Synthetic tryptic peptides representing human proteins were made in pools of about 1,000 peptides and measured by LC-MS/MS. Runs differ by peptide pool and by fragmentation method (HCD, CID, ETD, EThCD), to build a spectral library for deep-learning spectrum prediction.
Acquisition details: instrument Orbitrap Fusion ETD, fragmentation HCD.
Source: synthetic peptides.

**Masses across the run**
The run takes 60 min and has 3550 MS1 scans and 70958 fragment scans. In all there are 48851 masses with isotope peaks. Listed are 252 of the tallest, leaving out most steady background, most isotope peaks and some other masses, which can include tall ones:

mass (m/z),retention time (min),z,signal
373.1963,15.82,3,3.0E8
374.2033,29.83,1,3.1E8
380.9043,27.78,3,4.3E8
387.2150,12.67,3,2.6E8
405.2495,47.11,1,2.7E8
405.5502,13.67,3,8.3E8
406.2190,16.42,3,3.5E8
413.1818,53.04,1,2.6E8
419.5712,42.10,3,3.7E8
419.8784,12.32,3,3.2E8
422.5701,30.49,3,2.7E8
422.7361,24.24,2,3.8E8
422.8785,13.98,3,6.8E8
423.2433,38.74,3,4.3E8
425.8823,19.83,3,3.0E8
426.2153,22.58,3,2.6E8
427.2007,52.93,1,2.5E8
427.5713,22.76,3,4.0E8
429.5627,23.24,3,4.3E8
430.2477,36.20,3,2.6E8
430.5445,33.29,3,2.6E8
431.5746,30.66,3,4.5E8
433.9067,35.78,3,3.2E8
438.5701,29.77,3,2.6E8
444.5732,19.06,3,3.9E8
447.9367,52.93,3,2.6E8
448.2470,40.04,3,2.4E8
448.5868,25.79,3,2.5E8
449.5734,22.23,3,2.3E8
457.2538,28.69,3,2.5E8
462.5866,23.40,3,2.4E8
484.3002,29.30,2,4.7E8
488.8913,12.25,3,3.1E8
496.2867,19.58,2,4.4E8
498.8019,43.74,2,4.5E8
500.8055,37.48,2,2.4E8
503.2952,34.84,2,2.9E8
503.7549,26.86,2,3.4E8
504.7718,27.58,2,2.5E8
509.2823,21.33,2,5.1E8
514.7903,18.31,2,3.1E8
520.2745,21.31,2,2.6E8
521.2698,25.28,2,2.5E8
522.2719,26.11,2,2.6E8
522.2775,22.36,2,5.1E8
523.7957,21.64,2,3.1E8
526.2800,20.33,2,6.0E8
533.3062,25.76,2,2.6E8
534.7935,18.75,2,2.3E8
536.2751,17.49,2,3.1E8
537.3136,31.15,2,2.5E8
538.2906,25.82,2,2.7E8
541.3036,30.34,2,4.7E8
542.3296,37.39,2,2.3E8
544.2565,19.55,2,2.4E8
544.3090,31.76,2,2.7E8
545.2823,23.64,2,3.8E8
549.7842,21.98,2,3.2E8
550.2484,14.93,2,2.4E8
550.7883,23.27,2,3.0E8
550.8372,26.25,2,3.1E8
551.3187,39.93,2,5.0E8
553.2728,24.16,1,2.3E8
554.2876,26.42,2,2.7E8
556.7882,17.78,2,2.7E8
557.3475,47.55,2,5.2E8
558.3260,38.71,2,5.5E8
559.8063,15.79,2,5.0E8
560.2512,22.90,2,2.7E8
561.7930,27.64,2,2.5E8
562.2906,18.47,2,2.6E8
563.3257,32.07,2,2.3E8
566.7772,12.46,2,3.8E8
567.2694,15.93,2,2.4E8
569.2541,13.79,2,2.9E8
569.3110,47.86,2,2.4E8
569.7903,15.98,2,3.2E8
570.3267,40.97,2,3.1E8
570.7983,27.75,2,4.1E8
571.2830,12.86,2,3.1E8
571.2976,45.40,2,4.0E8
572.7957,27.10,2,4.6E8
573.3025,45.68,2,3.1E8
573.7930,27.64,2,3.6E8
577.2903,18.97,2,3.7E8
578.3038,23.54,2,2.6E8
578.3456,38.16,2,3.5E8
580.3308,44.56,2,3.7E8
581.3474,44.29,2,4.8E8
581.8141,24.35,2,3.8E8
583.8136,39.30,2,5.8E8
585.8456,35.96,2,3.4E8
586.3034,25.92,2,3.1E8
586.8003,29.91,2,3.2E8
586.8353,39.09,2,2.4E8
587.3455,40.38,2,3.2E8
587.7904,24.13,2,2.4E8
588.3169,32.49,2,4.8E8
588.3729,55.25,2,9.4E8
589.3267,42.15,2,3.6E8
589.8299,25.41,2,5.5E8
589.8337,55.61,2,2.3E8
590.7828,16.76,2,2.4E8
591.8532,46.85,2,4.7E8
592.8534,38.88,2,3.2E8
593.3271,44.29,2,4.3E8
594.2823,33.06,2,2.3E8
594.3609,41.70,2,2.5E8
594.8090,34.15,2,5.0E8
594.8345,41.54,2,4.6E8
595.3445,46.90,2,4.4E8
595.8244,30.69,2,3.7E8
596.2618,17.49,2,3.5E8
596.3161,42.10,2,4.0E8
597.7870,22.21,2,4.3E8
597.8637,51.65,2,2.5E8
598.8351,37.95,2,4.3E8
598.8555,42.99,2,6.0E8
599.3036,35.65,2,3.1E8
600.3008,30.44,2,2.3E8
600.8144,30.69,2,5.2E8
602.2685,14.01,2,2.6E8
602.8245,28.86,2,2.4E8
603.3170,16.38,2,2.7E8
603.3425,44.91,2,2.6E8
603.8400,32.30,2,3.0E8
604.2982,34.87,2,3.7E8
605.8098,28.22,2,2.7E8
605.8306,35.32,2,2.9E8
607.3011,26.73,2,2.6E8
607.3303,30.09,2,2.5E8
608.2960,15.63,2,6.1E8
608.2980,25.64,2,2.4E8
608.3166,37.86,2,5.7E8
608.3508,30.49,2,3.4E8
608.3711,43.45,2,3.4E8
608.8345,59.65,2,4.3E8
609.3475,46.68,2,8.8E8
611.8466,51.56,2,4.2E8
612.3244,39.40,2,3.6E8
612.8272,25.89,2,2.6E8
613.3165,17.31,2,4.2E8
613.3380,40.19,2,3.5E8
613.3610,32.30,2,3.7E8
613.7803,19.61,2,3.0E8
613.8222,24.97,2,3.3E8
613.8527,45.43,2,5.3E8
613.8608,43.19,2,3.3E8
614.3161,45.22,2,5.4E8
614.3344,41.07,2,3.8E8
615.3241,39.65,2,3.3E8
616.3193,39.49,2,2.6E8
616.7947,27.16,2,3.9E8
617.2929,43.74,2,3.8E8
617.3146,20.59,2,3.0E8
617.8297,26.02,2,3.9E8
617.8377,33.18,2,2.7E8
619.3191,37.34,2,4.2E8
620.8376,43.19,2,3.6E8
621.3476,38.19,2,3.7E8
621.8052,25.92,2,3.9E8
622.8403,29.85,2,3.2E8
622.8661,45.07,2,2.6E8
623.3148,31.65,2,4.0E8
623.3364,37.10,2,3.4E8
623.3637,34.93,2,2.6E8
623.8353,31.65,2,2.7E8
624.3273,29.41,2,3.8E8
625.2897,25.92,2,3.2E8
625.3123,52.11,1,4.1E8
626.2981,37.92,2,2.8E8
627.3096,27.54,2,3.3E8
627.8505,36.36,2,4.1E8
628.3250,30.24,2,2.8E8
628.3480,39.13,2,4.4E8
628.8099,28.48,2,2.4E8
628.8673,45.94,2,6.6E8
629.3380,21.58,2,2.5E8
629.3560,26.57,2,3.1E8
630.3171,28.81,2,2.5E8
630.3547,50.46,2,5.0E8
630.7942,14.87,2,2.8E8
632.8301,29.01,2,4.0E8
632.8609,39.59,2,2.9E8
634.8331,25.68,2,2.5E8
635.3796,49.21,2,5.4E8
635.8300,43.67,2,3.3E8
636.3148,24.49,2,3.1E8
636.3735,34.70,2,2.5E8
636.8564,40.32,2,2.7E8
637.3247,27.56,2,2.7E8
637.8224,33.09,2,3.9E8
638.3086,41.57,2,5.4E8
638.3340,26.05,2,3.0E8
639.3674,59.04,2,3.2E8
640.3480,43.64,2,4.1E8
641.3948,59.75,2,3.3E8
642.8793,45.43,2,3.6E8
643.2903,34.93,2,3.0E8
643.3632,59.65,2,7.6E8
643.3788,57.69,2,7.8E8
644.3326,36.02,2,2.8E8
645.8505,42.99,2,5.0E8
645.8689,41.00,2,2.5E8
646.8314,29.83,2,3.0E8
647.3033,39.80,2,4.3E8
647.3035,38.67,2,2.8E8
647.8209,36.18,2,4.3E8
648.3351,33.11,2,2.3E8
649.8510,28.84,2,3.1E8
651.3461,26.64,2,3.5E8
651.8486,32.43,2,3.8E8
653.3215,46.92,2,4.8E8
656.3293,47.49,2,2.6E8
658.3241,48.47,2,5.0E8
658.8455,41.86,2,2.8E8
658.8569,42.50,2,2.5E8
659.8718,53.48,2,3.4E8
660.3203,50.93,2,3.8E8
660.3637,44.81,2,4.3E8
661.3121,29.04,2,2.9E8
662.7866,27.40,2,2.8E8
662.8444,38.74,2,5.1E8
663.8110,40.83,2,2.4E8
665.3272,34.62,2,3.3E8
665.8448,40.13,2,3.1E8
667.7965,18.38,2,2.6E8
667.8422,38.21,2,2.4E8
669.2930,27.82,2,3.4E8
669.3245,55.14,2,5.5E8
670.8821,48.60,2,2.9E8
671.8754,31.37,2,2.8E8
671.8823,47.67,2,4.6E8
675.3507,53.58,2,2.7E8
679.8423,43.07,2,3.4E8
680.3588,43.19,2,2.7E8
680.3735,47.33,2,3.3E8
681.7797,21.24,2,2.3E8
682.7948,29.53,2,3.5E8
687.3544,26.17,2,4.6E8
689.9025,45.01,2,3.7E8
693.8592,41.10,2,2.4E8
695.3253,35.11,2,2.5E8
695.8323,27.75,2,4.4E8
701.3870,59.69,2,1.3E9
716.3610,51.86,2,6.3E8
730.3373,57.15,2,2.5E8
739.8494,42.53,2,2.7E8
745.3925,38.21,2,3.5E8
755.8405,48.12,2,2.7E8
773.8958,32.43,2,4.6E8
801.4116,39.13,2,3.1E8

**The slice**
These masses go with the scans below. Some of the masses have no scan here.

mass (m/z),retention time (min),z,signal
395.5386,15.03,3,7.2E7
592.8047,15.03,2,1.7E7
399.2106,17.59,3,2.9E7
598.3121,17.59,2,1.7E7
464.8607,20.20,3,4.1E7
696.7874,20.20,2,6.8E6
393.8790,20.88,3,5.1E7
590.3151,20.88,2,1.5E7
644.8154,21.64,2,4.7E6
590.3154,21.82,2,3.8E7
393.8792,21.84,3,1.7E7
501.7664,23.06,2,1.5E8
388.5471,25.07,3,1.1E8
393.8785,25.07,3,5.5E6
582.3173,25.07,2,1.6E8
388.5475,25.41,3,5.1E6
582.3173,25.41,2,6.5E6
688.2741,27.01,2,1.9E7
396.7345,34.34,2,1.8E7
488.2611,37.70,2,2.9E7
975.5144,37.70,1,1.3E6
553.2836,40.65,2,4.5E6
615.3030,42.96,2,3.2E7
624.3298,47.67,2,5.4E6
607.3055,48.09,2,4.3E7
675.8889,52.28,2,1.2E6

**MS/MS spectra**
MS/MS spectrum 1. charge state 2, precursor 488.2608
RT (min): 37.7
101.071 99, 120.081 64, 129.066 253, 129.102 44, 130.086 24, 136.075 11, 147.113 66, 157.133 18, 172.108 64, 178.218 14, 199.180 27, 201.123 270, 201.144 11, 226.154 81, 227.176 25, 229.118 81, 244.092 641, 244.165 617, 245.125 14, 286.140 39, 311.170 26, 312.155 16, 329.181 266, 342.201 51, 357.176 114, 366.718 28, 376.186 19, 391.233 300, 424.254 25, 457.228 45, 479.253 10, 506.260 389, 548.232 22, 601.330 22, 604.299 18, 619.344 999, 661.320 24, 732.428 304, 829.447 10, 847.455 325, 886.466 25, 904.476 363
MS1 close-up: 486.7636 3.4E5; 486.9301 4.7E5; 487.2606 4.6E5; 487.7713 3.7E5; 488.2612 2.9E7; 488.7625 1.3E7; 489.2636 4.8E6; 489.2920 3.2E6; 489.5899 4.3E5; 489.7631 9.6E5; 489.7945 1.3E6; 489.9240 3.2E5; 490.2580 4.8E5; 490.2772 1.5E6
Candidate: AGDIIDFPK [very strong]
Fragment ions:
m/z 147.113: y1+
m/z 244.165: y2+
m/z 391.233: y3+
m/z 506.260: y4+
m/z 619.344: y5+
m/z 732.428: y6+
m/z 366.718: y6++
m/z 847.455: y7+
m/z 904.476: y8+
m/z 129.066: b2+
m/z 244.092: b3+
m/z 357.176: b4+
m/z 129.102: y1-H2O+
m/z 130.086: y1-NH3+
m/z 226.154: y2-H2O+
m/z 601.330: y5-H2O+
m/z 829.447: y7-H2O+
m/z 886.466: y8-H2O+
m/z 101.071: a2+
m/z 329.181: a4+
m/z 479.253: precursor-H2O++
m/z 199.180: internal II-CO
m/z 201.123: internal DI-CO
m/z 227.176: internal II
m/z 229.118: internal DI
m/z 245.125: internal FP
m/z 286.140: internal GDI
m/z 342.201: internal DII
m/z 376.186: internal IDF
m/z 457.228: internal DIID
m/z 120.081: F immonium

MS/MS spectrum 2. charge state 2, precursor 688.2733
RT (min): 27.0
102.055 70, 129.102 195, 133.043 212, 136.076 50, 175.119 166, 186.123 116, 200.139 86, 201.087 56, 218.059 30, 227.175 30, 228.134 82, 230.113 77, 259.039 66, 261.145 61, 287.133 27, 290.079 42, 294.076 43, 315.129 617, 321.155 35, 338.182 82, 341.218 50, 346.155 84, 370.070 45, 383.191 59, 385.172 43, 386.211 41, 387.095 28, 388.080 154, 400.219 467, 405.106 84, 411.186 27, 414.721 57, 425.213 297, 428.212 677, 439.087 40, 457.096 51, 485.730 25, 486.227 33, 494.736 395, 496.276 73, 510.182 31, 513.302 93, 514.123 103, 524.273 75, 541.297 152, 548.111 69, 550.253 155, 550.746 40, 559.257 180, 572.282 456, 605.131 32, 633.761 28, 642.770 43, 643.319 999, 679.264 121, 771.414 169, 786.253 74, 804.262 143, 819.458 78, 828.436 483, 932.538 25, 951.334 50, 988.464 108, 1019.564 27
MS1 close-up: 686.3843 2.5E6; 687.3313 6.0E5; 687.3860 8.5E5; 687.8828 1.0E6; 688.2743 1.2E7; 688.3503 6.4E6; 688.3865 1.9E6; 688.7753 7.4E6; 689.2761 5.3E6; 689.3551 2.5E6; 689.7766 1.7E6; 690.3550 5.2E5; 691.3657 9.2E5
Candidate: C(+39.99)DEC(+57.02)GKAFSYR [moderate]
Fragment ions:
m/z 175.119: y1+
m/z 338.182: y2+
m/z 425.213: y3+
m/z 572.282: y4+
m/z 643.319: y5+
m/z 771.414: y6+
m/z 386.211: y6++
m/z 828.436: y7+
m/z 414.721: y7++
m/z 988.464: y8+
m/z 494.736: y8++
m/z 559.257: y9++
m/z 259.039: b2+
m/z 388.080: b3+
m/z 548.111: b4+
m/z 605.131: b5+
m/z 804.262: b7+
m/z 951.334: b8+
m/z 321.155: y2-NH3+
m/z 485.730: y8-H2O++
m/z 486.227: y8-NH3++
m/z 550.253: y9-H2O++
m/z 550.746: y9-NH3++
m/z 370.070: b3-H2O+
m/z 786.253: b7-H2O+
m/z 679.264: precursor-H2O++
m/z 186.123: internal GK
m/z 200.139: internal KA
m/z 218.059: internal C(+57.02)G
m/z 290.079: internal EC(+57.02)
m/z 346.155: internal C(+57.02)GK
m/z 387.095: internal DEC(+57.02)-H2O
m/z 405.106: internal DEC(+57.02)
m/z 102.055: E immonium
m/z 133.043: C(cam) immonium
m/z 136.076: Y immonium

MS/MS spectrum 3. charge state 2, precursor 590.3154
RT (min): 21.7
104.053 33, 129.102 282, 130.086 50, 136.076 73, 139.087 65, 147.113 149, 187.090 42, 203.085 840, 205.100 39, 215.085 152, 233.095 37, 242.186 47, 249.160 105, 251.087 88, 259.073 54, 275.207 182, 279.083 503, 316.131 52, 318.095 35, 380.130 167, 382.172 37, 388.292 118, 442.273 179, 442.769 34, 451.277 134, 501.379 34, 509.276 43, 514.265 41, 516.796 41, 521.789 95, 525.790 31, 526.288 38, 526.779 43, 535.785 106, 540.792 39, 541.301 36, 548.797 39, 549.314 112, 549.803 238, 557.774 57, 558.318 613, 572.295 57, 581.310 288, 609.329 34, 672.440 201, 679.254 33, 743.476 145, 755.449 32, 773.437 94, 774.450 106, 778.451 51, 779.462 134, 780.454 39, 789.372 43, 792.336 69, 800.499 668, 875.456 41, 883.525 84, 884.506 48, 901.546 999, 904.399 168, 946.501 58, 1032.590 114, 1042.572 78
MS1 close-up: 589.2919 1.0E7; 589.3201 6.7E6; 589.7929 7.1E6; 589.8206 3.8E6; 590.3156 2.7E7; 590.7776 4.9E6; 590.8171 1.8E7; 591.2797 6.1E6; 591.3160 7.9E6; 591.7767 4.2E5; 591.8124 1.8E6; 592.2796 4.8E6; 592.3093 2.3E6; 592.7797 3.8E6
Candidate: M(+15.99)MTGAGNILKK [strong]
Fragment ions:
m/z 147.113: y1+
m/z 275.207: y2+
m/z 388.292: y3+
m/z 501.379: y4+
m/z 672.440: y6+
m/z 743.476: y7+
m/z 800.499: y8+
m/z 901.546: y9+
m/z 451.277: y9++
m/z 1032.590: y10+
m/z 516.796: y10++
m/z 279.083: b2+
m/z 380.130: b3+
m/z 679.254: b7+
m/z 792.336: b8+
m/z 129.102: y1-H2O+
m/z 130.086: y1-NH3+
m/z 442.273: y9-H2O++
m/z 215.085: b2-CH4SO+
m/z 316.131: b3-CH4SO+
m/z 251.087: a2+
m/z 558.318: precursor-CH4SO++
m/z 581.310: precursor-H2O++
m/z 205.100: internal MT-CO
m/z 233.095: internal MT
m/z 242.186: internal LK
m/z 104.053: M immonium
m/z 442.769: y9-H2O++ isotope

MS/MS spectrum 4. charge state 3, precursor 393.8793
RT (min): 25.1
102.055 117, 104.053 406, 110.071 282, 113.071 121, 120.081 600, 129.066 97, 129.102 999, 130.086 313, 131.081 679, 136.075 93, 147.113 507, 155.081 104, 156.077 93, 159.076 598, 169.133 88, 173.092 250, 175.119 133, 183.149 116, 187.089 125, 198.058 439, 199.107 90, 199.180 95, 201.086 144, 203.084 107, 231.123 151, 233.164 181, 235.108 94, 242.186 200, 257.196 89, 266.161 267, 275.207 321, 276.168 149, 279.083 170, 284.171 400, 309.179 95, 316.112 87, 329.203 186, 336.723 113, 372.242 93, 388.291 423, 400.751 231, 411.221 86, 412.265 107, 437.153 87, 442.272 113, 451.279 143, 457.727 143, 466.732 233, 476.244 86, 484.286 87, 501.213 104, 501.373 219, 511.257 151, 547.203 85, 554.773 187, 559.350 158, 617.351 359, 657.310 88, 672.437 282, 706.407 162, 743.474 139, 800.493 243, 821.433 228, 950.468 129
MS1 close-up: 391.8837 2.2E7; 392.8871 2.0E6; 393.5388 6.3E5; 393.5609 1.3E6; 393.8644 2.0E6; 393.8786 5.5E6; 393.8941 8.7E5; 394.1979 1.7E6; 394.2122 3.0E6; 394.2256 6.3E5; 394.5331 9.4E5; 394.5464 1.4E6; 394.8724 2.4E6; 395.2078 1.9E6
Same neutral mass as scan 3, in a different charge state, but 3 min later. Shared peaks include that scan's y1+, y2+, y3+, y4+, y6+, y7+, y8+ and y9++.
Candidate: M(+15.99)MTGAGNILKK [moderate] / MM(+15.99)TGAGNILKK [very weak]
The peaks do not settle the modification site.
Fragment ions (best match):
m/z 147.113: y1+
m/z 275.207: y2+
m/z 388.291: y3+
m/z 501.373: y4+
m/z 672.437: y6+
m/z 336.723: y6++
m/z 743.474: y7+
m/z 372.242: y7++
m/z 800.493: y8+
m/z 400.751: y8++
m/z 451.279: y9++
m/z 279.083: b2+
m/z 437.153: b4+
m/z 129.102: y1-H2O+
m/z 130.086: y1-NH3+
m/z 257.196: y2-H2O+
m/z 442.272: y9-H2O++
m/z 501.213: b6-CH4SO+
m/z 547.203: b6-H2O+
m/z 104.053: M immonium

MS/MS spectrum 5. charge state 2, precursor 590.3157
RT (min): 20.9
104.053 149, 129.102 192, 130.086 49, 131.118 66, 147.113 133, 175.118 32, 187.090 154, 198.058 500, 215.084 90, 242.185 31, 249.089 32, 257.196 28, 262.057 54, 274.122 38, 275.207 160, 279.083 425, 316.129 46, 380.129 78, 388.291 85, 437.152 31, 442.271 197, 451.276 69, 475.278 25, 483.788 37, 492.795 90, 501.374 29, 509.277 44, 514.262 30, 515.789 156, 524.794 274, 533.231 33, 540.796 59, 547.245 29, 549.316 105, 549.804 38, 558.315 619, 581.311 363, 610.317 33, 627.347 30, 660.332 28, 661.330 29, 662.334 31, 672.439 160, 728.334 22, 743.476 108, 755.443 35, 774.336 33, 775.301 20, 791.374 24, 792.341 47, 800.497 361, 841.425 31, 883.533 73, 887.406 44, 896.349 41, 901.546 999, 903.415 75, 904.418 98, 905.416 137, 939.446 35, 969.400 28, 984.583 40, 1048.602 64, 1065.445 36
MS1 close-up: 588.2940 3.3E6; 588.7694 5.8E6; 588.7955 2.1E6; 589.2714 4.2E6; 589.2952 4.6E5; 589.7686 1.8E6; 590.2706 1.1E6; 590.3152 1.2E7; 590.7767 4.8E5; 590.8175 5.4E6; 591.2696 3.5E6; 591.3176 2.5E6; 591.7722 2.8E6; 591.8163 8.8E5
The same precursor as scan 3. A modification may sit on another residue here, which would move the fragments between the two sites. Shared peaks include scan 3's y2+, y3+, y4+, y6+, y7+, y8+, y9+ and y9++.
Candidate: MM(+15.99)TGAGNILKK [very strong]
Fragment ions:
m/z 147.113: y1+
m/z 275.207: y2+
m/z 388.291: y3+
m/z 501.374: y4+
m/z 672.439: y6+
m/z 743.476: y7+
m/z 800.497: y8+
m/z 901.546: y9+
m/z 451.276: y9++
m/z 524.794: y10++
m/z 279.083: b2+
m/z 380.129: b3+
m/z 437.152: b4+
m/z 792.341: b8+
m/z 905.416: b9+
m/z 129.102: y1-H2O+
m/z 130.086: y1-NH3+
m/z 257.196: y2-H2O+
m/z 883.533: y9-H2O+
m/z 442.271: y9-H2O++
m/z 984.583: y10-CH4SO+
m/z 492.795: y10-CH4SO++
m/z 515.789: y10-H2O++
m/z 215.084: b2-CH4SO+
m/z 316.129: b3-CH4SO+
m/z 728.334: b8-CH4SO+
m/z 841.425: b9-CH4SO+
m/z 887.406: b9-H2O+
m/z 558.315: precursor-CH4SO++
m/z 581.311: precursor-H2O++
m/z 242.185: internal LK
m/z 249.089: internal M(+15.99)T
m/z 104.053: M immonium

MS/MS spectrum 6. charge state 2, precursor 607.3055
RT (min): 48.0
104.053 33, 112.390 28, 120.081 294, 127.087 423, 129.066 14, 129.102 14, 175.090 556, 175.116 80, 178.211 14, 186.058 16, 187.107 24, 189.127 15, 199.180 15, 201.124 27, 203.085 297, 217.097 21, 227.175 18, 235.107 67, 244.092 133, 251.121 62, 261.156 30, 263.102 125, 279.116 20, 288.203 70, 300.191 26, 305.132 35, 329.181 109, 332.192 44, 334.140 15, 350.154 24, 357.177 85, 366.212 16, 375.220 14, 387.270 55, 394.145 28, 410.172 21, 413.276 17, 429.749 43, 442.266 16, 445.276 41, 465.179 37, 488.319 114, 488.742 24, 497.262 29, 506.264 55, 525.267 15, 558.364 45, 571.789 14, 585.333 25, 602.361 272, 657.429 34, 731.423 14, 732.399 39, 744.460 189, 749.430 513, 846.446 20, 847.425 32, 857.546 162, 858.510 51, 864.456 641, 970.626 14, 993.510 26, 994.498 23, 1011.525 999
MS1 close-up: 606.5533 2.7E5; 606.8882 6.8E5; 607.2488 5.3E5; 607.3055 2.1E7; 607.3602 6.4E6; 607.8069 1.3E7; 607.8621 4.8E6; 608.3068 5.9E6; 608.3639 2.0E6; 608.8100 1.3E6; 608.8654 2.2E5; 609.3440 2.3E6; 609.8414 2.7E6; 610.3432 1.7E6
Candidate: AMFDFNTVLR [very strong]
Fragment ions:
m/z 175.116: y1+
m/z 288.203: y2+
m/z 387.270: y3+
m/z 488.319: y4+
m/z 602.361: y5+
m/z 749.430: y6+
m/z 375.220: y6++
m/z 864.456: y7+
m/z 1011.525: y8+
m/z 506.264: y8++
m/z 571.789: y9++
m/z 203.085: b2+
m/z 350.154: b3+
m/z 465.179: b4+
m/z 585.333: y5-NH3+
m/z 731.423: y6-H2O+
m/z 732.399: y6-NH3+
m/z 366.212: y6-H2O++
m/z 846.446: y7-H2O+
m/z 847.425: y7-NH3+
m/z 993.510: y8-H2O+
m/z 994.498: y8-NH3+
m/z 497.262: y8-H2O++
m/z 175.090: a2+
m/z 201.124: internal TV
m/z 235.107: internal FD-CO
m/z 251.121: internal MF-CO
m/z 263.102: internal FD
m/z 279.116: internal MF
m/z 394.145: internal MFD
m/z 410.172: internal FDF
m/z 104.053: M immonium
m/z 120.081: F immonium

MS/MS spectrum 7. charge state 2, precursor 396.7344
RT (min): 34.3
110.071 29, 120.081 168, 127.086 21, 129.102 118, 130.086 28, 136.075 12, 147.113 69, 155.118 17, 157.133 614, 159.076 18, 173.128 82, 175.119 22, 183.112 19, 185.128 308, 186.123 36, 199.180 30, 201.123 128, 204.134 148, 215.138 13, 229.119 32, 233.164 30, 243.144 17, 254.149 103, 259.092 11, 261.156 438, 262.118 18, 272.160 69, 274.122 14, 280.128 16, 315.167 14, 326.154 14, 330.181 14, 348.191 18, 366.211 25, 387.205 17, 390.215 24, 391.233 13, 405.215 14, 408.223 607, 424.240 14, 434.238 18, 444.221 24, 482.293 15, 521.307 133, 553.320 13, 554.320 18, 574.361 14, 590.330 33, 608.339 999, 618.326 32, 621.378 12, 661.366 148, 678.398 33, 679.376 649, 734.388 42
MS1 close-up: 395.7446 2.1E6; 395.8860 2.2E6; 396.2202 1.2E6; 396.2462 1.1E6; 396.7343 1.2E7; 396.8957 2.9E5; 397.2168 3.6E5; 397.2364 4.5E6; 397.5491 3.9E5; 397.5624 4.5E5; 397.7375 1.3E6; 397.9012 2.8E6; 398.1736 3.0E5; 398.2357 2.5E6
Candidate: LASLFGGK [very strong]
Fragment ions:
m/z 147.113: y1+
m/z 204.134: y2+
m/z 261.156: y3+
m/z 408.223: y4+
m/z 521.307: y5+
m/z 608.339: y6+
m/z 679.376: y7+
m/z 185.128: b2+
m/z 272.160: b3+
m/z 129.102: y1-H2O+
m/z 130.086: y1-NH3+
m/z 186.123: y2-H2O+
m/z 243.144: y3-H2O+
m/z 390.215: y4-H2O+
m/z 590.330: y6-H2O+
m/z 661.366: y7-H2O+
m/z 254.149: b3-H2O+
m/z 157.133: a2+
m/z 159.076: internal AS
m/z 173.128: internal SL-CO
m/z 183.112: internal SL-H2O
m/z 201.123: internal SL
m/z 262.118: internal FGG
m/z 330.181: internal SLF-H2O
m/z 348.191: internal SLF
m/z 405.215: internal SLFG
m/z 120.081: F immonium

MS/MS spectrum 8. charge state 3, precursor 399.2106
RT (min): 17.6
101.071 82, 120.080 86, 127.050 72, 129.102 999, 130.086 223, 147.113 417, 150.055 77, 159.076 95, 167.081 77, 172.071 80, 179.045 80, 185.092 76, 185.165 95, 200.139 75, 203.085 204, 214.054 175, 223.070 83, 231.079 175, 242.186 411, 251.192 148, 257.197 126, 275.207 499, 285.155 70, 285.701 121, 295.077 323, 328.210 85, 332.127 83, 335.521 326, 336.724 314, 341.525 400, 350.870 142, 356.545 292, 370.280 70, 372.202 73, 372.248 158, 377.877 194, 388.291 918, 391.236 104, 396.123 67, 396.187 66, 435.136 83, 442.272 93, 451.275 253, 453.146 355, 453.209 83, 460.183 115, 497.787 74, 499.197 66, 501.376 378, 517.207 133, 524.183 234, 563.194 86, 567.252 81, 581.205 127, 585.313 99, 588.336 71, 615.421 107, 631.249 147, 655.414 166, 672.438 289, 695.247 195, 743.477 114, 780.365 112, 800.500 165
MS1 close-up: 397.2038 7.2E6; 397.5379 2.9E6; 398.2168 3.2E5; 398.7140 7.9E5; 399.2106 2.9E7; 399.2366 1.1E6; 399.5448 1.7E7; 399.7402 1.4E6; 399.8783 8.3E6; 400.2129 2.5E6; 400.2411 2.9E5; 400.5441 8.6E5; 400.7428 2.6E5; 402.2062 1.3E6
Against scan 5, the neutral mass is about 15.99 Da heavier. Shared peaks include scan 5's y1+, y2+, y3+, y4+, y6+, y7+, y8+ and y9++. Shifted by that mass: scan 5's b2+ to 295.077, b3+ to 396.123, b4+ to 453.146.
Candidate: M(+15.99)M(+15.99)TGAGNILKK [very strong]
Fragment ions:
m/z 147.113: y1+
m/z 275.207: y2+
m/z 388.291: y3+
m/z 501.376: y4+
m/z 251.192: y4++
m/z 615.421: y5+
m/z 672.438: y6+
m/z 336.724: y6++
m/z 743.477: y7+
m/z 800.500: y8+
m/z 451.275: y9++
m/z 295.077: b2+
m/z 396.123: b3+
m/z 453.146: b4+
m/z 524.183: b5+
m/z 581.205: b6+
m/z 695.247: b7+
m/z 129.102: y1-H2O+
m/z 130.086: y1-NH3+
m/z 257.197: y2-H2O+
m/z 370.280: y3-H2O+
m/z 655.414: y6-NH3+
m/z 328.210: y6-NH3++
m/z 442.272: y9-H2O++
m/z 231.079: b2-CH4SO+
m/z 332.127: b3-CH4SO+
m/z 435.136: b4-H2O+
m/z 460.183: b5-CH4SO+
m/z 517.207: b6-CH4SO+
m/z 563.194: b6-H2O+
m/z 631.249: b7-CH4SO+
m/z 377.877: precursor-CH4SO+++
m/z 159.076: internal TG
m/z 172.071: internal GN
m/z 242.186: internal LK
m/z 285.155: internal GNI

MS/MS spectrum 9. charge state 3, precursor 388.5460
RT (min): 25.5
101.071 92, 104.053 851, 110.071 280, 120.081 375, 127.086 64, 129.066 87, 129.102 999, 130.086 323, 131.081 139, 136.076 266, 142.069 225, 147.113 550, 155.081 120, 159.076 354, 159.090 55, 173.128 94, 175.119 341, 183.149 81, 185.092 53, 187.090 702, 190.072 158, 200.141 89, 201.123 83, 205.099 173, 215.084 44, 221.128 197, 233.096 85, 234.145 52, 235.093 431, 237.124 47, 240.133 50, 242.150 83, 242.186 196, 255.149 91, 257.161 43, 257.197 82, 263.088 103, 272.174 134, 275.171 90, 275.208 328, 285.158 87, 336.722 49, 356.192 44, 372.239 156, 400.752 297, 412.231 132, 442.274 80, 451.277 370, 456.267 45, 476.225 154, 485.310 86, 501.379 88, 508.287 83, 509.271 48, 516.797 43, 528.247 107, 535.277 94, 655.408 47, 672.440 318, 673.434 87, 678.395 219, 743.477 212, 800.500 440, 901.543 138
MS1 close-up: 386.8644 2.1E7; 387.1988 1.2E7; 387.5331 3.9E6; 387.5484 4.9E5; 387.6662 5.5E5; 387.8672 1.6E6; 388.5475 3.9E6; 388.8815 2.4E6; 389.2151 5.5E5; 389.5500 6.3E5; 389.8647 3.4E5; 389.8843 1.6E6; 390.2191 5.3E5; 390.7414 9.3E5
Against scan 3, this peptide measures about 16.00 Da lighter. Recurring here: scan 3's y2+, y4+, y6+, y7+, y8+, y9+, y9++ and y10++. Moved by the same mass: scan 3's b2+ to 263.088.
Candidate: MMTGAGNILKK [very strong]
Fragment ions:
m/z 147.113: y1+
m/z 275.208: y2+
m/z 501.379: y4+
m/z 672.440: y6+
m/z 336.722: y6++
m/z 743.477: y7+
m/z 372.239: y7++
m/z 800.500: y8+
m/z 400.752: y8++
m/z 901.543: y9+
m/z 451.277: y9++
m/z 516.797: y10++
m/z 263.088: b2+
m/z 129.102: y1-H2O+
m/z 130.086: y1-NH3+
m/z 257.197: y2-H2O+
m/z 655.408: y6-NH3+
m/z 442.274: y9-H2O++
m/z 508.287: y10-NH3++
m/z 235.093: a2+
m/z 101.071: internal GA-CO
m/z 129.066: internal GA
m/z 131.081: internal TG-CO
m/z 159.076: internal TG
m/z 205.099: internal MT-CO
m/z 215.084: internal MT-H2O
m/z 233.096: internal MT
m/z 242.186: internal LK
m/z 285.158: internal GNI
m/z 356.192: internal AGNI
m/z 104.053: M immonium
m/z 673.434: y6+ isotope

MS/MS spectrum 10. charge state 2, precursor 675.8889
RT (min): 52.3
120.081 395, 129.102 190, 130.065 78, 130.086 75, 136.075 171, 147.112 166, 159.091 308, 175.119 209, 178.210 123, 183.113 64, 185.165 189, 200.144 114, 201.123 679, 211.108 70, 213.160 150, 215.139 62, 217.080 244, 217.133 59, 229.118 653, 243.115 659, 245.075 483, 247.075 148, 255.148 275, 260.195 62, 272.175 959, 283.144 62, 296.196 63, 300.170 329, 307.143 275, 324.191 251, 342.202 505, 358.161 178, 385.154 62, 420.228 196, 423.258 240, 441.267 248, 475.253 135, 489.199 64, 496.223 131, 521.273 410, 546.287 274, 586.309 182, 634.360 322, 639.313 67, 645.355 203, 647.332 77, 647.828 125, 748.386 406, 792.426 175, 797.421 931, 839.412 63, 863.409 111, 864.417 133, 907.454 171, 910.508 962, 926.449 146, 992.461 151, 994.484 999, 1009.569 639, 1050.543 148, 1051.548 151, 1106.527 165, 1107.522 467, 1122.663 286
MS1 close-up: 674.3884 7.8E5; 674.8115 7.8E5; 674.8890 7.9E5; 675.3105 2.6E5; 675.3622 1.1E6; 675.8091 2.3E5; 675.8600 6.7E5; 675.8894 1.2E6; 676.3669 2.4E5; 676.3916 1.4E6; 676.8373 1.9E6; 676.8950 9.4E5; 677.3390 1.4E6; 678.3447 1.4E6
Candidate: EVIVLYLTLC(+57.02)K [very strong]
Fragment ions:
m/z 147.112: y1+
m/z 307.143: y2+
m/z 420.228: y3+
m/z 521.273: y4+
m/z 634.360: y5+
m/z 797.421: y6+
m/z 910.508: y7+
m/z 1009.569: y8+
m/z 1122.663: y9+
m/z 229.118: b2+
m/z 342.202: b3+
m/z 441.267: b4+
m/z 129.102: y1-H2O+
m/z 130.086: y1-NH3+
m/z 211.108: b2-H2O+
m/z 324.191: b3-H2O+
m/z 423.258: b4-H2O+
m/z 201.123: a2+
m/z 185.165: internal VI-CO
m/z 213.160: internal VI
m/z 215.139: internal LT
m/z 136.075: Y immonium

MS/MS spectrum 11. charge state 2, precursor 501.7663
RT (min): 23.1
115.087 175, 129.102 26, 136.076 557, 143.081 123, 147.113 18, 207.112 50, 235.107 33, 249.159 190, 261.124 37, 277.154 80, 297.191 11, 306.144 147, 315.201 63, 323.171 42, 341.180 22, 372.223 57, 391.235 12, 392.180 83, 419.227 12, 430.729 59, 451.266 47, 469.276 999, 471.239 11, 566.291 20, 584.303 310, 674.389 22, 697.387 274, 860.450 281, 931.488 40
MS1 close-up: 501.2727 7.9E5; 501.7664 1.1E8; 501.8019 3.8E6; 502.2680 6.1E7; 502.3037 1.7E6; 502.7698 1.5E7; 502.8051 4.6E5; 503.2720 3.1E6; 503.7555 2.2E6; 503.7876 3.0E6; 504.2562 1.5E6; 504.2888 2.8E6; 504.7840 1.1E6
Candidate: AAYLDPGPAK [very strong]
Fragment ions:
m/z 147.113: y1+
m/z 315.201: y3+
m/z 372.223: y4+
m/z 469.276: y5+
m/z 584.303: y6+
m/z 697.387: y7+
m/z 860.450: y8+
m/z 430.729: y8++
m/z 931.488: y9+
m/z 143.081: b2+
m/z 306.144: b3+
m/z 419.227: b4+
m/z 129.102: y1-H2O+
m/z 297.191: y3-H2O+
m/z 566.291: y6-H2O+
m/z 115.087: a2+
m/z 391.235: a4+
m/z 207.112: internal AY-CO
m/z 235.107: internal AY
m/z 249.159: internal YL-CO
m/z 277.154: internal YL
m/z 323.171: internal PGPA
m/z 392.180: internal YLD
m/z 136.076: Y immonium

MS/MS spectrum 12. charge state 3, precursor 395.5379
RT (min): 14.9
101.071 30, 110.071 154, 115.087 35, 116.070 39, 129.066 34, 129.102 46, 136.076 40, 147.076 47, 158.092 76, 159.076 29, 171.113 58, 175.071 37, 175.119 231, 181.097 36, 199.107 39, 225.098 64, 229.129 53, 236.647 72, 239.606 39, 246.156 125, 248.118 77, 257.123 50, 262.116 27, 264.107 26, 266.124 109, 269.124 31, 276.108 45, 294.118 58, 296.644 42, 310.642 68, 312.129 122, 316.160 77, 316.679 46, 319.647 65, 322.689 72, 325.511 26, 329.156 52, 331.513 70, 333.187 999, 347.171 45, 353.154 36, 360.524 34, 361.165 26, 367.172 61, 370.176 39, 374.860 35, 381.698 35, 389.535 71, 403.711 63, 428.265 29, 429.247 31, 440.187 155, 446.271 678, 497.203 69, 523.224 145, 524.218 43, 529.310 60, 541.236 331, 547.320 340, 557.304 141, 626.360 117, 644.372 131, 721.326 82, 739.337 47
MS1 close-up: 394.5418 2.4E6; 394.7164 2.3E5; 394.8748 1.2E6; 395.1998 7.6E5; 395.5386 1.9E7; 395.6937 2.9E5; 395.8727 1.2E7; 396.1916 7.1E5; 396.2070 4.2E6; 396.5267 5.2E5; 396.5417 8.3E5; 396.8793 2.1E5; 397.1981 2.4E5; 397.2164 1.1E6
Candidate: SSHQTPTLSAR [very strong]
Fragment ions:
m/z 175.119: y1+
m/z 246.156: y2+
m/z 333.187: y3+
m/z 446.271: y4+
m/z 547.320: y5+
m/z 644.372: y6+
m/z 322.689: y6++
m/z 175.071: b2+
m/z 312.129: b3+
m/z 440.187: b4+
m/z 541.236: b5+
m/z 319.647: b6++
m/z 739.337: b7+
m/z 158.092: y1-NH3+
m/z 229.129: y2-NH3+
m/z 316.160: y3-NH3+
m/z 428.265: y4-H2O+
m/z 429.247: y4-NH3+
m/z 529.310: y5-H2O+
m/z 626.360: y6-H2O+
m/z 294.118: b3-H2O+
m/z 523.224: b5-H2O+
m/z 262.116: b5-H2O++
m/z 310.642: b6-H2O++
m/z 721.326: b7-H2O+
m/z 361.165: b7-H2O++
m/z 147.076: a2+
m/z 389.535: precursor-H2O+++
m/z 159.076: internal SA
m/z 171.113: internal TP-CO
m/z 181.097: internal TP-H2O
m/z 199.107: internal TP
m/z 225.098: internal SH
m/z 266.124: internal HQ
m/z 353.154: internal SHQ
m/z 367.172: internal HQT
m/z 101.071: Q immonium
m/z 110.071: H immonium

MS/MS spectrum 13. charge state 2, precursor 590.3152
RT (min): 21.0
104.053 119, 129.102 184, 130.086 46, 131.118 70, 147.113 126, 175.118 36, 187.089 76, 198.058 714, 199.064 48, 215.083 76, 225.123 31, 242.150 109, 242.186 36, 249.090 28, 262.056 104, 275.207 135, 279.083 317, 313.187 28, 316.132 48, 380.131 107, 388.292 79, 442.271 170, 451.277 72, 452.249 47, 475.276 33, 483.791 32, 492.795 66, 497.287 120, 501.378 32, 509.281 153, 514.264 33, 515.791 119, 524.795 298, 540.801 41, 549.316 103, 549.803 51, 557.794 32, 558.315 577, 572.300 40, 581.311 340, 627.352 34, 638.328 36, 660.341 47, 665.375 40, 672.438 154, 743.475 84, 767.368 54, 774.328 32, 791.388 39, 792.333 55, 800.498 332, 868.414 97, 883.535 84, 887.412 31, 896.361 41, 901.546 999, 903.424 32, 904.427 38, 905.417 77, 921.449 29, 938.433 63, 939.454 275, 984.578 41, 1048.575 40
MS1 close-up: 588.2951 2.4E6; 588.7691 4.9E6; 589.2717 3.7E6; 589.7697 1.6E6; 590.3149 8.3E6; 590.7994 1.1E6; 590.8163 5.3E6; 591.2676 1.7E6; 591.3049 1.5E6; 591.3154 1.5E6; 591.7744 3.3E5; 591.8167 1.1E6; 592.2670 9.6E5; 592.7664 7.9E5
Same precursor as scan 3. A modification may sit on another residue here, which would move the fragments between the two sites. Shared peaks include scan 3's y2+, y3+, y4+, y6+, y7+, y8+, y9+ and y9++.
Candidate: MM(+15.99)TGAGNILKK [very strong]
Fragment ions:
m/z 147.113: y1+
m/z 275.207: y2+
m/z 388.292: y3+
m/z 501.378: y4+
m/z 672.438: y6+
m/z 743.475: y7+
m/z 800.498: y8+
m/z 901.546: y9+
m/z 451.277: y9++
m/z 1048.575: y10+
m/z 524.795: y10++
m/z 279.083: b2+
m/z 380.131: b3+
m/z 792.333: b8+
m/z 905.417: b9+
m/z 129.102: y1-H2O+
m/z 130.086: y1-NH3+
m/z 883.535: y9-H2O+
m/z 442.271: y9-H2O++
m/z 984.578: y10-CH4SO+
m/z 492.795: y10-CH4SO++
m/z 515.791: y10-H2O++
m/z 215.083: b2-CH4SO+
m/z 316.132: b3-CH4SO+
m/z 774.328: b8-H2O+
m/z 887.412: b9-H2O+
m/z 558.315: precursor-CH4SO++
m/z 581.311: precursor-H2O++
m/z 242.186: internal LK
m/z 249.090: internal M(+15.99)T
m/z 104.053: M immonium

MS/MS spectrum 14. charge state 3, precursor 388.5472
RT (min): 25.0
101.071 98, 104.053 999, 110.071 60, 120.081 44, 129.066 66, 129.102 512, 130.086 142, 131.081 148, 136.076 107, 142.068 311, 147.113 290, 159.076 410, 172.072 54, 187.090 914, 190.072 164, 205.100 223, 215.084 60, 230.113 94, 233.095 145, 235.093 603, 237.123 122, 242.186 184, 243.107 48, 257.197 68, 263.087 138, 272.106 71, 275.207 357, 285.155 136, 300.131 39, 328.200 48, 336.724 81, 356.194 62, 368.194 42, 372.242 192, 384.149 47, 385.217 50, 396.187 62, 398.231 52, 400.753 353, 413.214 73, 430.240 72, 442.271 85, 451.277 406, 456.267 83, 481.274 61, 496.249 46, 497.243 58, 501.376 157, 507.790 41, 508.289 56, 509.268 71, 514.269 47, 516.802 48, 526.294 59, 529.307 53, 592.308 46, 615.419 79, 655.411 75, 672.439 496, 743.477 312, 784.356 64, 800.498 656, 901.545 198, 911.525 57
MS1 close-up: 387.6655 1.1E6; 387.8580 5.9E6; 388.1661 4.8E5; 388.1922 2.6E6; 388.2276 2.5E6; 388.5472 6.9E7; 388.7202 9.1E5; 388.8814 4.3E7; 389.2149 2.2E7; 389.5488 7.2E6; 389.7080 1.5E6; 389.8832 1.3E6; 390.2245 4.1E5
Same precursor as scan 9 and at about the same time. Recurring here: that scan's y6++, y7+, y7++, y8+, y8++, y9+, y9++ and y10++.
Candidate: MMTGAGNILKK [very strong]
Fragment ions:
m/z 147.113: y1+
m/z 275.207: y2+
m/z 501.376: y4+
m/z 615.419: y5+
m/z 672.439: y6+
m/z 336.724: y6++
m/z 743.477: y7+
m/z 372.242: y7++
m/z 800.498: y8+
m/z 400.753: y8++
m/z 901.545: y9+
m/z 451.277: y9++
m/z 516.802: y10++
m/z 263.087: b2+
m/z 509.268: b10++
m/z 129.102: y1-H2O+
m/z 130.086: y1-NH3+
m/z 257.197: y2-H2O+
m/z 655.411: y6-NH3+
m/z 442.271: y9-H2O++
m/z 507.790: y10-H2O++
m/z 508.289: y10-NH3++
m/z 235.093: a2+
m/z 101.071: internal GA-CO
m/z 129.066: internal GA
m/z 131.081: internal TG-CO
m/z 159.076: internal TG
m/z 172.072: internal GN
m/z 205.100: internal MT-CO
m/z 215.084: internal MT-H2O
m/z 230.113: internal TGA
m/z 233.095: internal MT
m/z 242.186: internal LK
m/z 243.107: internal AGN
m/z 285.155: internal GNI
m/z 300.131: internal GAGN
m/z 356.194: internal AGNI
m/z 104.053: M immonium

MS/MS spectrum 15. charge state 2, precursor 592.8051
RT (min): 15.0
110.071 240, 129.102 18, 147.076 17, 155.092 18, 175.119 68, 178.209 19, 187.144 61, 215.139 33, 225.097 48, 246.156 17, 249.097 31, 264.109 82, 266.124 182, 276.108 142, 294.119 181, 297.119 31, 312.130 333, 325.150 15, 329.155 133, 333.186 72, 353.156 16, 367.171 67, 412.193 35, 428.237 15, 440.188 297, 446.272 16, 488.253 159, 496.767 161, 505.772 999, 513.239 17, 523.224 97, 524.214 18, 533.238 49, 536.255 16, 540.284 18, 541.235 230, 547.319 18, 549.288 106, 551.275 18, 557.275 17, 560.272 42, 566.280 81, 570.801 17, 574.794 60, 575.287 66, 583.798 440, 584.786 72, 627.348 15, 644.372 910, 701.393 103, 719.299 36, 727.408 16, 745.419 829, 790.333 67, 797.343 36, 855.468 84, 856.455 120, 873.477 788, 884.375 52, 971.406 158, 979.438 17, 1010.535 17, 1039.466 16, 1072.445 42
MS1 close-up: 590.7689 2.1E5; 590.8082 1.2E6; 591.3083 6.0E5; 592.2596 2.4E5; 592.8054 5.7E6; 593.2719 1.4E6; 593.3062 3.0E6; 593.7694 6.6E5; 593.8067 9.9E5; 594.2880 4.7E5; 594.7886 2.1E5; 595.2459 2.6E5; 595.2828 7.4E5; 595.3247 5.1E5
The same neutral mass as scan 12, in a different charge state and at about the same time. The peaks in common include that scan's b4+, b5+, y1+, y2+, y3+, y4+, y5+ and y6+.
Candidate: SSHQTPTLSAR [very strong]
Fragment ions:
m/z 175.119: y1+
m/z 246.156: y2+
m/z 333.186: y3+
m/z 446.272: y4+
m/z 547.319: y5+
m/z 644.372: y6+
m/z 745.419: y7+
m/z 873.477: y8+
m/z 1010.535: y9+
m/z 505.772: y9++
m/z 549.288: y10++
m/z 312.130: b3+
m/z 440.188: b4+
m/z 541.235: b5+
m/z 627.348: y6-NH3+
m/z 727.408: y7-H2O+
m/z 855.468: y8-H2O+
m/z 856.455: y8-NH3+
m/z 428.237: y8-H2O++
m/z 496.767: y9-H2O++
m/z 540.284: y10-H2O++
m/z 294.119: b3-H2O+
m/z 523.224: b5-H2O+
m/z 524.214: b5-NH3+
m/z 147.076: a2+
m/z 412.193: a4+
m/z 513.239: a5+
m/z 583.798: precursor-H2O++
m/z 187.144: internal TL-CO
m/z 215.139: internal TL
m/z 225.097: internal SH
m/z 266.124: internal HQ
m/z 353.156: internal SHQ
m/z 367.171: internal HQT
m/z 110.071: H immonium

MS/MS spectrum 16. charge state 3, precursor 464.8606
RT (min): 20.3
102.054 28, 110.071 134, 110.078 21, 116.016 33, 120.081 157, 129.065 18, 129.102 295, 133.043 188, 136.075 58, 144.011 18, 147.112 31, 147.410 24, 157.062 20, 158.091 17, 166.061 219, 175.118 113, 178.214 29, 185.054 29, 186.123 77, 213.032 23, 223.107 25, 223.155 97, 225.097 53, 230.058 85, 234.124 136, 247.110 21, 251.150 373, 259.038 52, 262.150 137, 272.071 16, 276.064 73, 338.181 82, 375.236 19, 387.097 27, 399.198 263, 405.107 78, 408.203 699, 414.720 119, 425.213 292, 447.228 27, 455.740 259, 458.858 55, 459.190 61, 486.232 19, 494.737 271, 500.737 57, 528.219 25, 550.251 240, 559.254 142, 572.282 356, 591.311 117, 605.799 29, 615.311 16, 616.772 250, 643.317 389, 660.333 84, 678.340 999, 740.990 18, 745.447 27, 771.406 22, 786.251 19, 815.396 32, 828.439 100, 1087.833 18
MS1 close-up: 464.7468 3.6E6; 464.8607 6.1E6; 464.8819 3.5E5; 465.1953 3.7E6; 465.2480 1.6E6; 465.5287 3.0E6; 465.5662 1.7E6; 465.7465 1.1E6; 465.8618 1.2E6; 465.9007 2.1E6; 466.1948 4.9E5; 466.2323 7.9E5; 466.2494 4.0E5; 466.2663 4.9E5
Candidate: C(+57.02)DEC(+57.02)GKAFSYR [very strong]
Fragment ions:
m/z 175.118: y1+
m/z 338.181: y2+
m/z 425.213: y3+
m/z 572.282: y4+
m/z 643.317: y5+
m/z 771.406: y6+
m/z 828.439: y7+
m/z 414.720: y7++
m/z 494.737: y8++
m/z 559.254: y9++
m/z 616.772: y10++
m/z 276.064: b2+
m/z 405.107: b3+
m/z 158.091: y1-NH3+
m/z 550.251: y9-H2O++
m/z 387.097: b3-H2O+
m/z 133.043: a1+
m/z 458.858: precursor-H2O+++
m/z 459.190: precursor-NH3+++
m/z 186.123: internal GK
m/z 102.054: E immonium
m/z 120.081: F immonium
m/z 136.075: Y immonium

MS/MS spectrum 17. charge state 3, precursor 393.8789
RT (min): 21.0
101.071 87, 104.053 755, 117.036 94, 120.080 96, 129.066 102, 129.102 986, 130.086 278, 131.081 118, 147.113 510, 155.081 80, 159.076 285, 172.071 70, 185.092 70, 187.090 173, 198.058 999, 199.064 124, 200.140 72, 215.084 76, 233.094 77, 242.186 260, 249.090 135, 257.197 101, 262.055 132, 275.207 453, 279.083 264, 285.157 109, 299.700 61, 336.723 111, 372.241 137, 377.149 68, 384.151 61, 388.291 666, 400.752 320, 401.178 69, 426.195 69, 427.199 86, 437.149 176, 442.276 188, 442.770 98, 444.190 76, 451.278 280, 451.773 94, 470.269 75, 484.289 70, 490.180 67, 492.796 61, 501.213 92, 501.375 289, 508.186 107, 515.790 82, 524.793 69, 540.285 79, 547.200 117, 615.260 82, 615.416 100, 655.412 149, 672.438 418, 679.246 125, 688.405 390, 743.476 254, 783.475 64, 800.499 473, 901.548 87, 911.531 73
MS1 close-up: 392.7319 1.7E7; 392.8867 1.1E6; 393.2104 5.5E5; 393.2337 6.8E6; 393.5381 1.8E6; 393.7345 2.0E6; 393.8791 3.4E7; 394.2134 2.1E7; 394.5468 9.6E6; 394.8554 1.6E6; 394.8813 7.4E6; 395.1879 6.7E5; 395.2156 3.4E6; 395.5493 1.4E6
The same neutral mass as scan 13, in a different charge state and at about the same time. The peaks in common include that scan's y3+, y4+, y6+, y7+, y8+, y9+, y9++ and y10++.
Candidate: MM(+15.99)TGAGNILKK [moderate] / M(+15.99)MTGAGNILKK [very weak]
The peaks do not settle the modification site.
Fragment ions (best match):
m/z 147.113: y1+
m/z 275.207: y2+
m/z 388.291: y3+
m/z 501.375: y4+
m/z 615.416: y5+
m/z 672.438: y6+
m/z 336.723: y6++
m/z 743.476: y7+
m/z 372.241: y7++
m/z 800.499: y8+
m/z 400.752: y8++
m/z 901.548: y9+
m/z 451.278: y9++
m/z 524.793: y10++
m/z 279.083: b2+
m/z 437.149: b4+
m/z 508.186: b5+
m/z 679.246: b7+
m/z 129.102: y1-H2O+
m/z 130.086: y1-NH3+
m/z 257.197: y2-H2O+
m/z 299.700: y5-NH3++
m/z 655.412: y6-NH3+
m/z 783.475: y8-NH3+
m/z 492.796: y10-CH4SO++
m/z 515.790: y10-H2O++
m/z 215.084: b2-CH4SO+
m/z 444.190: b5-CH4SO+
m/z 490.180: b5-H2O+
m/z 501.213: b6-CH4SO+
m/z 547.200: b6-H2O+
m/z 615.260: b7-CH4SO+
m/z 101.071: internal GA-CO
m/z 129.066: internal GA
m/z 131.081: internal TG-CO
m/z 159.076: internal TG
m/z 172.071: internal GN
m/z 242.186: internal LK
m/z 249.090: internal M(+15.99)T
m/z 285.157: internal GNI
m/z 377.149: internal M(+15.99)TGA
m/z 104.053: M immonium
m/z 451.773: y9++ isotope

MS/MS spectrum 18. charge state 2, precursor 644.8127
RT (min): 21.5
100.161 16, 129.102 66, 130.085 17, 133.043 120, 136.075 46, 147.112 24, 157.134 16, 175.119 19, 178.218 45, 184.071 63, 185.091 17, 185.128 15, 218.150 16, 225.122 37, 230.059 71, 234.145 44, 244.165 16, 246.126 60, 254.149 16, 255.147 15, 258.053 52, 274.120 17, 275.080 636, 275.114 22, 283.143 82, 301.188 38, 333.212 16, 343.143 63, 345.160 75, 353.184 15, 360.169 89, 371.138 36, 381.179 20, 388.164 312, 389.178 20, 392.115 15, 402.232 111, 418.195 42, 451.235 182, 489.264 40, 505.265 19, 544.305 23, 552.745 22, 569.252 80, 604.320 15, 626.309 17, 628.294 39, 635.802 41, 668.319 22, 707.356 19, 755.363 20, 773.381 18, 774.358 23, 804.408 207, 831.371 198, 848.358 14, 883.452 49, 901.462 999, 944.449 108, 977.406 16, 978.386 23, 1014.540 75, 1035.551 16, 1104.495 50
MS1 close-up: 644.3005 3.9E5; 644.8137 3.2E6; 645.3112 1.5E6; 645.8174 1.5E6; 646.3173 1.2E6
Candidate: C(+57.02)NLPPTTGDVSK [very strong]
Fragment ions:
m/z 147.112: y1+
m/z 234.145: y2+
m/z 333.212: y3+
m/z 505.265: y5+
m/z 707.356: y7+
m/z 804.408: y8+
m/z 901.462: y9+
m/z 451.235: y9++
m/z 1014.540: y10+
m/z 275.080: b2+
m/z 388.164: b3+
m/z 129.102: y1-H2O+
m/z 130.085: y1-NH3+
m/z 883.452: y9-H2O+
m/z 258.053: b2-NH3+
m/z 371.138: b3-NH3+
m/z 133.043: a1+
m/z 360.169: a3+
m/z 635.802: precursor-H2O++
m/z 569.252: internal PPTTGD

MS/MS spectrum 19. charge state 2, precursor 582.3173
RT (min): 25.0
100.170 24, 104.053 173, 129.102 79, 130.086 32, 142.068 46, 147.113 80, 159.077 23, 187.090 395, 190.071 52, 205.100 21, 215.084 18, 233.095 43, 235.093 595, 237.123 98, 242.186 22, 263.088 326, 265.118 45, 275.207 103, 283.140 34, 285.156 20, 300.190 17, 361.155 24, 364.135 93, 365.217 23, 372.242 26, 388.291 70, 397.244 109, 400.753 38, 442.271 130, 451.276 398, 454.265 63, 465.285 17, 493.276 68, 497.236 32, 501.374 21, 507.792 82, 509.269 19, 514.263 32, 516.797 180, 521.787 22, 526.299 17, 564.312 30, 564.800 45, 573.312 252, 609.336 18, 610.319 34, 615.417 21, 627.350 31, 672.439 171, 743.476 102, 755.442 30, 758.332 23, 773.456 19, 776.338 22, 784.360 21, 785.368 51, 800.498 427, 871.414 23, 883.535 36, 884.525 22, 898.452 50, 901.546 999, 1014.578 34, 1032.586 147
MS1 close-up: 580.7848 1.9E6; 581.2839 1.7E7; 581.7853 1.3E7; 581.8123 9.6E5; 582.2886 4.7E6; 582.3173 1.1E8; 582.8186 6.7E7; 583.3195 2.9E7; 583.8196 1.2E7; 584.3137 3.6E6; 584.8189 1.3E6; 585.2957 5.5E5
Same neutral mass as scan 14, in a different charge state and at about the same time. Recurring here: that scan's y6+, y7+, y7++, y8+, y8++, y9+, y9++ and y10++.
Candidate: MMTGAGNILKK [very strong]
Fragment ions:
m/z 147.113: y1+
m/z 275.207: y2+
m/z 388.291: y3+
m/z 501.374: y4+
m/z 615.417: y5+
m/z 672.439: y6+
m/z 743.476: y7+
m/z 372.242: y7++
m/z 800.498: y8+
m/z 400.753: y8++
m/z 901.546: y9+
m/z 451.276: y9++
m/z 1032.586: y10+
m/z 516.797: y10++
m/z 263.088: b2+
m/z 364.135: b3+
m/z 776.338: b8+
m/z 509.269: b10++
m/z 129.102: y1-H2O+
m/z 130.086: y1-NH3+
m/z 883.535: y9-H2O+
m/z 884.525: y9-NH3+
m/z 442.271: y9-H2O++
m/z 1014.578: y10-H2O+
m/z 507.792: y10-H2O++
m/z 758.332: b8-H2O+
m/z 871.414: b9-H2O+
m/z 235.093: a2+
m/z 573.312: precursor-H2O++
m/z 159.077: internal TG
m/z 205.100: internal MT-CO
m/z 215.084: internal MT-H2O
m/z 233.095: internal MT
m/z 242.186: internal LK
m/z 285.156: internal GNI
m/z 361.155: internal MTGA
m/z 104.053: M immonium

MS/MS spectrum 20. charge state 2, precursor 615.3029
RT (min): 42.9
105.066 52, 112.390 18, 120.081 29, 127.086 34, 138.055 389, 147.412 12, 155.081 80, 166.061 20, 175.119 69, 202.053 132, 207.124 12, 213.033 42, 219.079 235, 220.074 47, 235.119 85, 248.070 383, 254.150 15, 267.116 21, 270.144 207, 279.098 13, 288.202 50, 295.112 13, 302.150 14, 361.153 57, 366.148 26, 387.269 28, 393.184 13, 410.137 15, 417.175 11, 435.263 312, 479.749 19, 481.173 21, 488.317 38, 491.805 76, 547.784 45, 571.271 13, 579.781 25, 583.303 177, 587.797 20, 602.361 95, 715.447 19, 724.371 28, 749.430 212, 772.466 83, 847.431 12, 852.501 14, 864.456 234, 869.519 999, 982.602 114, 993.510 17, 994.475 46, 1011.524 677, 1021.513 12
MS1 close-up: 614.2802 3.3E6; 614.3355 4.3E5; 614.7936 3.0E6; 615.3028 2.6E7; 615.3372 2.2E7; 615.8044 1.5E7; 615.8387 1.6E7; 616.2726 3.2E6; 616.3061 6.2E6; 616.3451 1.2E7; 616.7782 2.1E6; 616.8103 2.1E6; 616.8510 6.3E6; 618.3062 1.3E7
Relative to scan 6, this peptide measures about 15.99 Da heavier. The peaks in common include that scan's y1+, y2+, y3+, y4+, y5+, y6+, y7+ and y8+. Shifted by that mass, divided by the ion's charge: that scan's b2+ to 219.079, b3+ to 366.148, b4+ to 481.173, y9++ to 579.781.
Candidate: AM(+15.99)FDFNTVLR [very strong]
Fragment ions:
m/z 175.119: y1+
m/z 288.202: y2+
m/z 387.269: y3+
m/z 488.317: y4+
m/z 602.361: y5+
m/z 749.430: y6+
m/z 864.456: y7+
m/z 1011.524: y8+
m/z 579.781: y9++
m/z 219.079: b2+
m/z 366.148: b3+
m/z 481.173: b4+
m/z 847.431: y7-NH3+
m/z 993.510: y8-H2O+
m/z 547.784: y9-CH4SO++
m/z 571.271: y9-NH3++
m/z 155.081: b2-CH4SO+
m/z 302.150: b3-CH4SO+
m/z 417.175: b4-CH4SO+
m/z 583.303: precursor-CH4SO++
m/z 410.137: internal M(+15.99)FD
m/z 120.081: F immonium

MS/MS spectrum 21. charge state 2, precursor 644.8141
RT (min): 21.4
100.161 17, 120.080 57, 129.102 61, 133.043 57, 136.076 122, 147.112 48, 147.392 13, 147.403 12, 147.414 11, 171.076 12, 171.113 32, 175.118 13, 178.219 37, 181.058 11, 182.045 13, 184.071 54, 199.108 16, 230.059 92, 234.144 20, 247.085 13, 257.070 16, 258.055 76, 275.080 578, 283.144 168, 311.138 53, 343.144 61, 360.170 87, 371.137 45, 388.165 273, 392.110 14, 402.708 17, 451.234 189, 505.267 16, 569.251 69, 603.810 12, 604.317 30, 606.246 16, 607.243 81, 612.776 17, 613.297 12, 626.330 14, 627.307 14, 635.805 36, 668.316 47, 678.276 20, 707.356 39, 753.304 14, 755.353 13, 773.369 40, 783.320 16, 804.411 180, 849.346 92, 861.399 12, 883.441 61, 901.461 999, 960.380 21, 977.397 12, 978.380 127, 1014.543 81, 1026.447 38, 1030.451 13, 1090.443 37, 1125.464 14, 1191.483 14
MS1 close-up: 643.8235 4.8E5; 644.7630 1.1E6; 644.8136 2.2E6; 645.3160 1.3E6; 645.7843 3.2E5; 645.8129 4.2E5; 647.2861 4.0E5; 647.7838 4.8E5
The same precursor as scan 18 and at about the same time. Shared peaks include scan 18's b3+, y1+, y2+, y7+, y8+, y9+, y9++ and y10+.
Candidate: C(+57.02)NLPPTTGDVSK [very strong]
Fragment ions:
m/z 147.112: y1+
m/z 234.144: y2+
m/z 707.356: y7+
m/z 804.411: y8+
m/z 402.708: y8++
m/z 901.461: y9+
m/z 451.234: y9++
m/z 1014.543: y10+
m/z 275.080: b2+
m/z 388.165: b3+
m/z 129.102: y1-H2O+
m/z 257.070: b2-H2O+
m/z 258.055: b2-NH3+
m/z 371.137: b3-NH3+
m/z 133.043: a1+
m/z 247.085: a2+
m/z 360.170: a3+
m/z 635.805: precursor-H2O++
m/z 171.113: internal PT-CO
m/z 199.108: internal PT
m/z 569.251: internal PPTTGD

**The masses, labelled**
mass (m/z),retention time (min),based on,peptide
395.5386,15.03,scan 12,SSHQTPTLSAR
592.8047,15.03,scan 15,SSHQTPTLSAR
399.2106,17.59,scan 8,M(+15.99)M(+15.99)TGAGNILKK
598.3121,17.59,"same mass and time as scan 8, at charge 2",M(+15.99)M(+15.99)TGAGNILKK
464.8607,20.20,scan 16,C(+57.02)DEC(+57.02)GKAFSYR
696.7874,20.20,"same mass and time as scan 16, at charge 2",C(+57.02)DEC(+57.02)GKAFSYR
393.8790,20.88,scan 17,MM(+15.99)TGAGNILKK (site uncertain)
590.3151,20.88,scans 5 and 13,MM(+15.99)TGAGNILKK
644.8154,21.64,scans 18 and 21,C(+57.02)NLPPTTGDVSK
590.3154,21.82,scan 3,M(+15.99)MTGAGNILKK
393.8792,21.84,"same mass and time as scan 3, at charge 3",M(+15.99)MTGAGNILKK
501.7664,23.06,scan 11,AAYLDPGPAK
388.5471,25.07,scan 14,MMTGAGNILKK
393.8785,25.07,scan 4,M(+15.99)MTGAGNILKK (site uncertain)
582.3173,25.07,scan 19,MMTGAGNILKK
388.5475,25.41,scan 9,MMTGAGNILKK
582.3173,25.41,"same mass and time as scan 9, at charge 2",MMTGAGNILKK
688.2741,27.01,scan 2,C(+39.99)DEC(+57.02)GKAFSYR (uncertain)
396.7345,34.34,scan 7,LASLFGGK
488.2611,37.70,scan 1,AGDIIDFPK
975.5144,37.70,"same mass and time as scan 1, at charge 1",AGDIIDFPK
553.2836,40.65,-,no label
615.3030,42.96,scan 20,AM(+15.99)FDFNTVLR
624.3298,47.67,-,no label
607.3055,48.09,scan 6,AMFDFNTVLR
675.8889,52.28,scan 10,EVIVLYLTLC(+57.02)K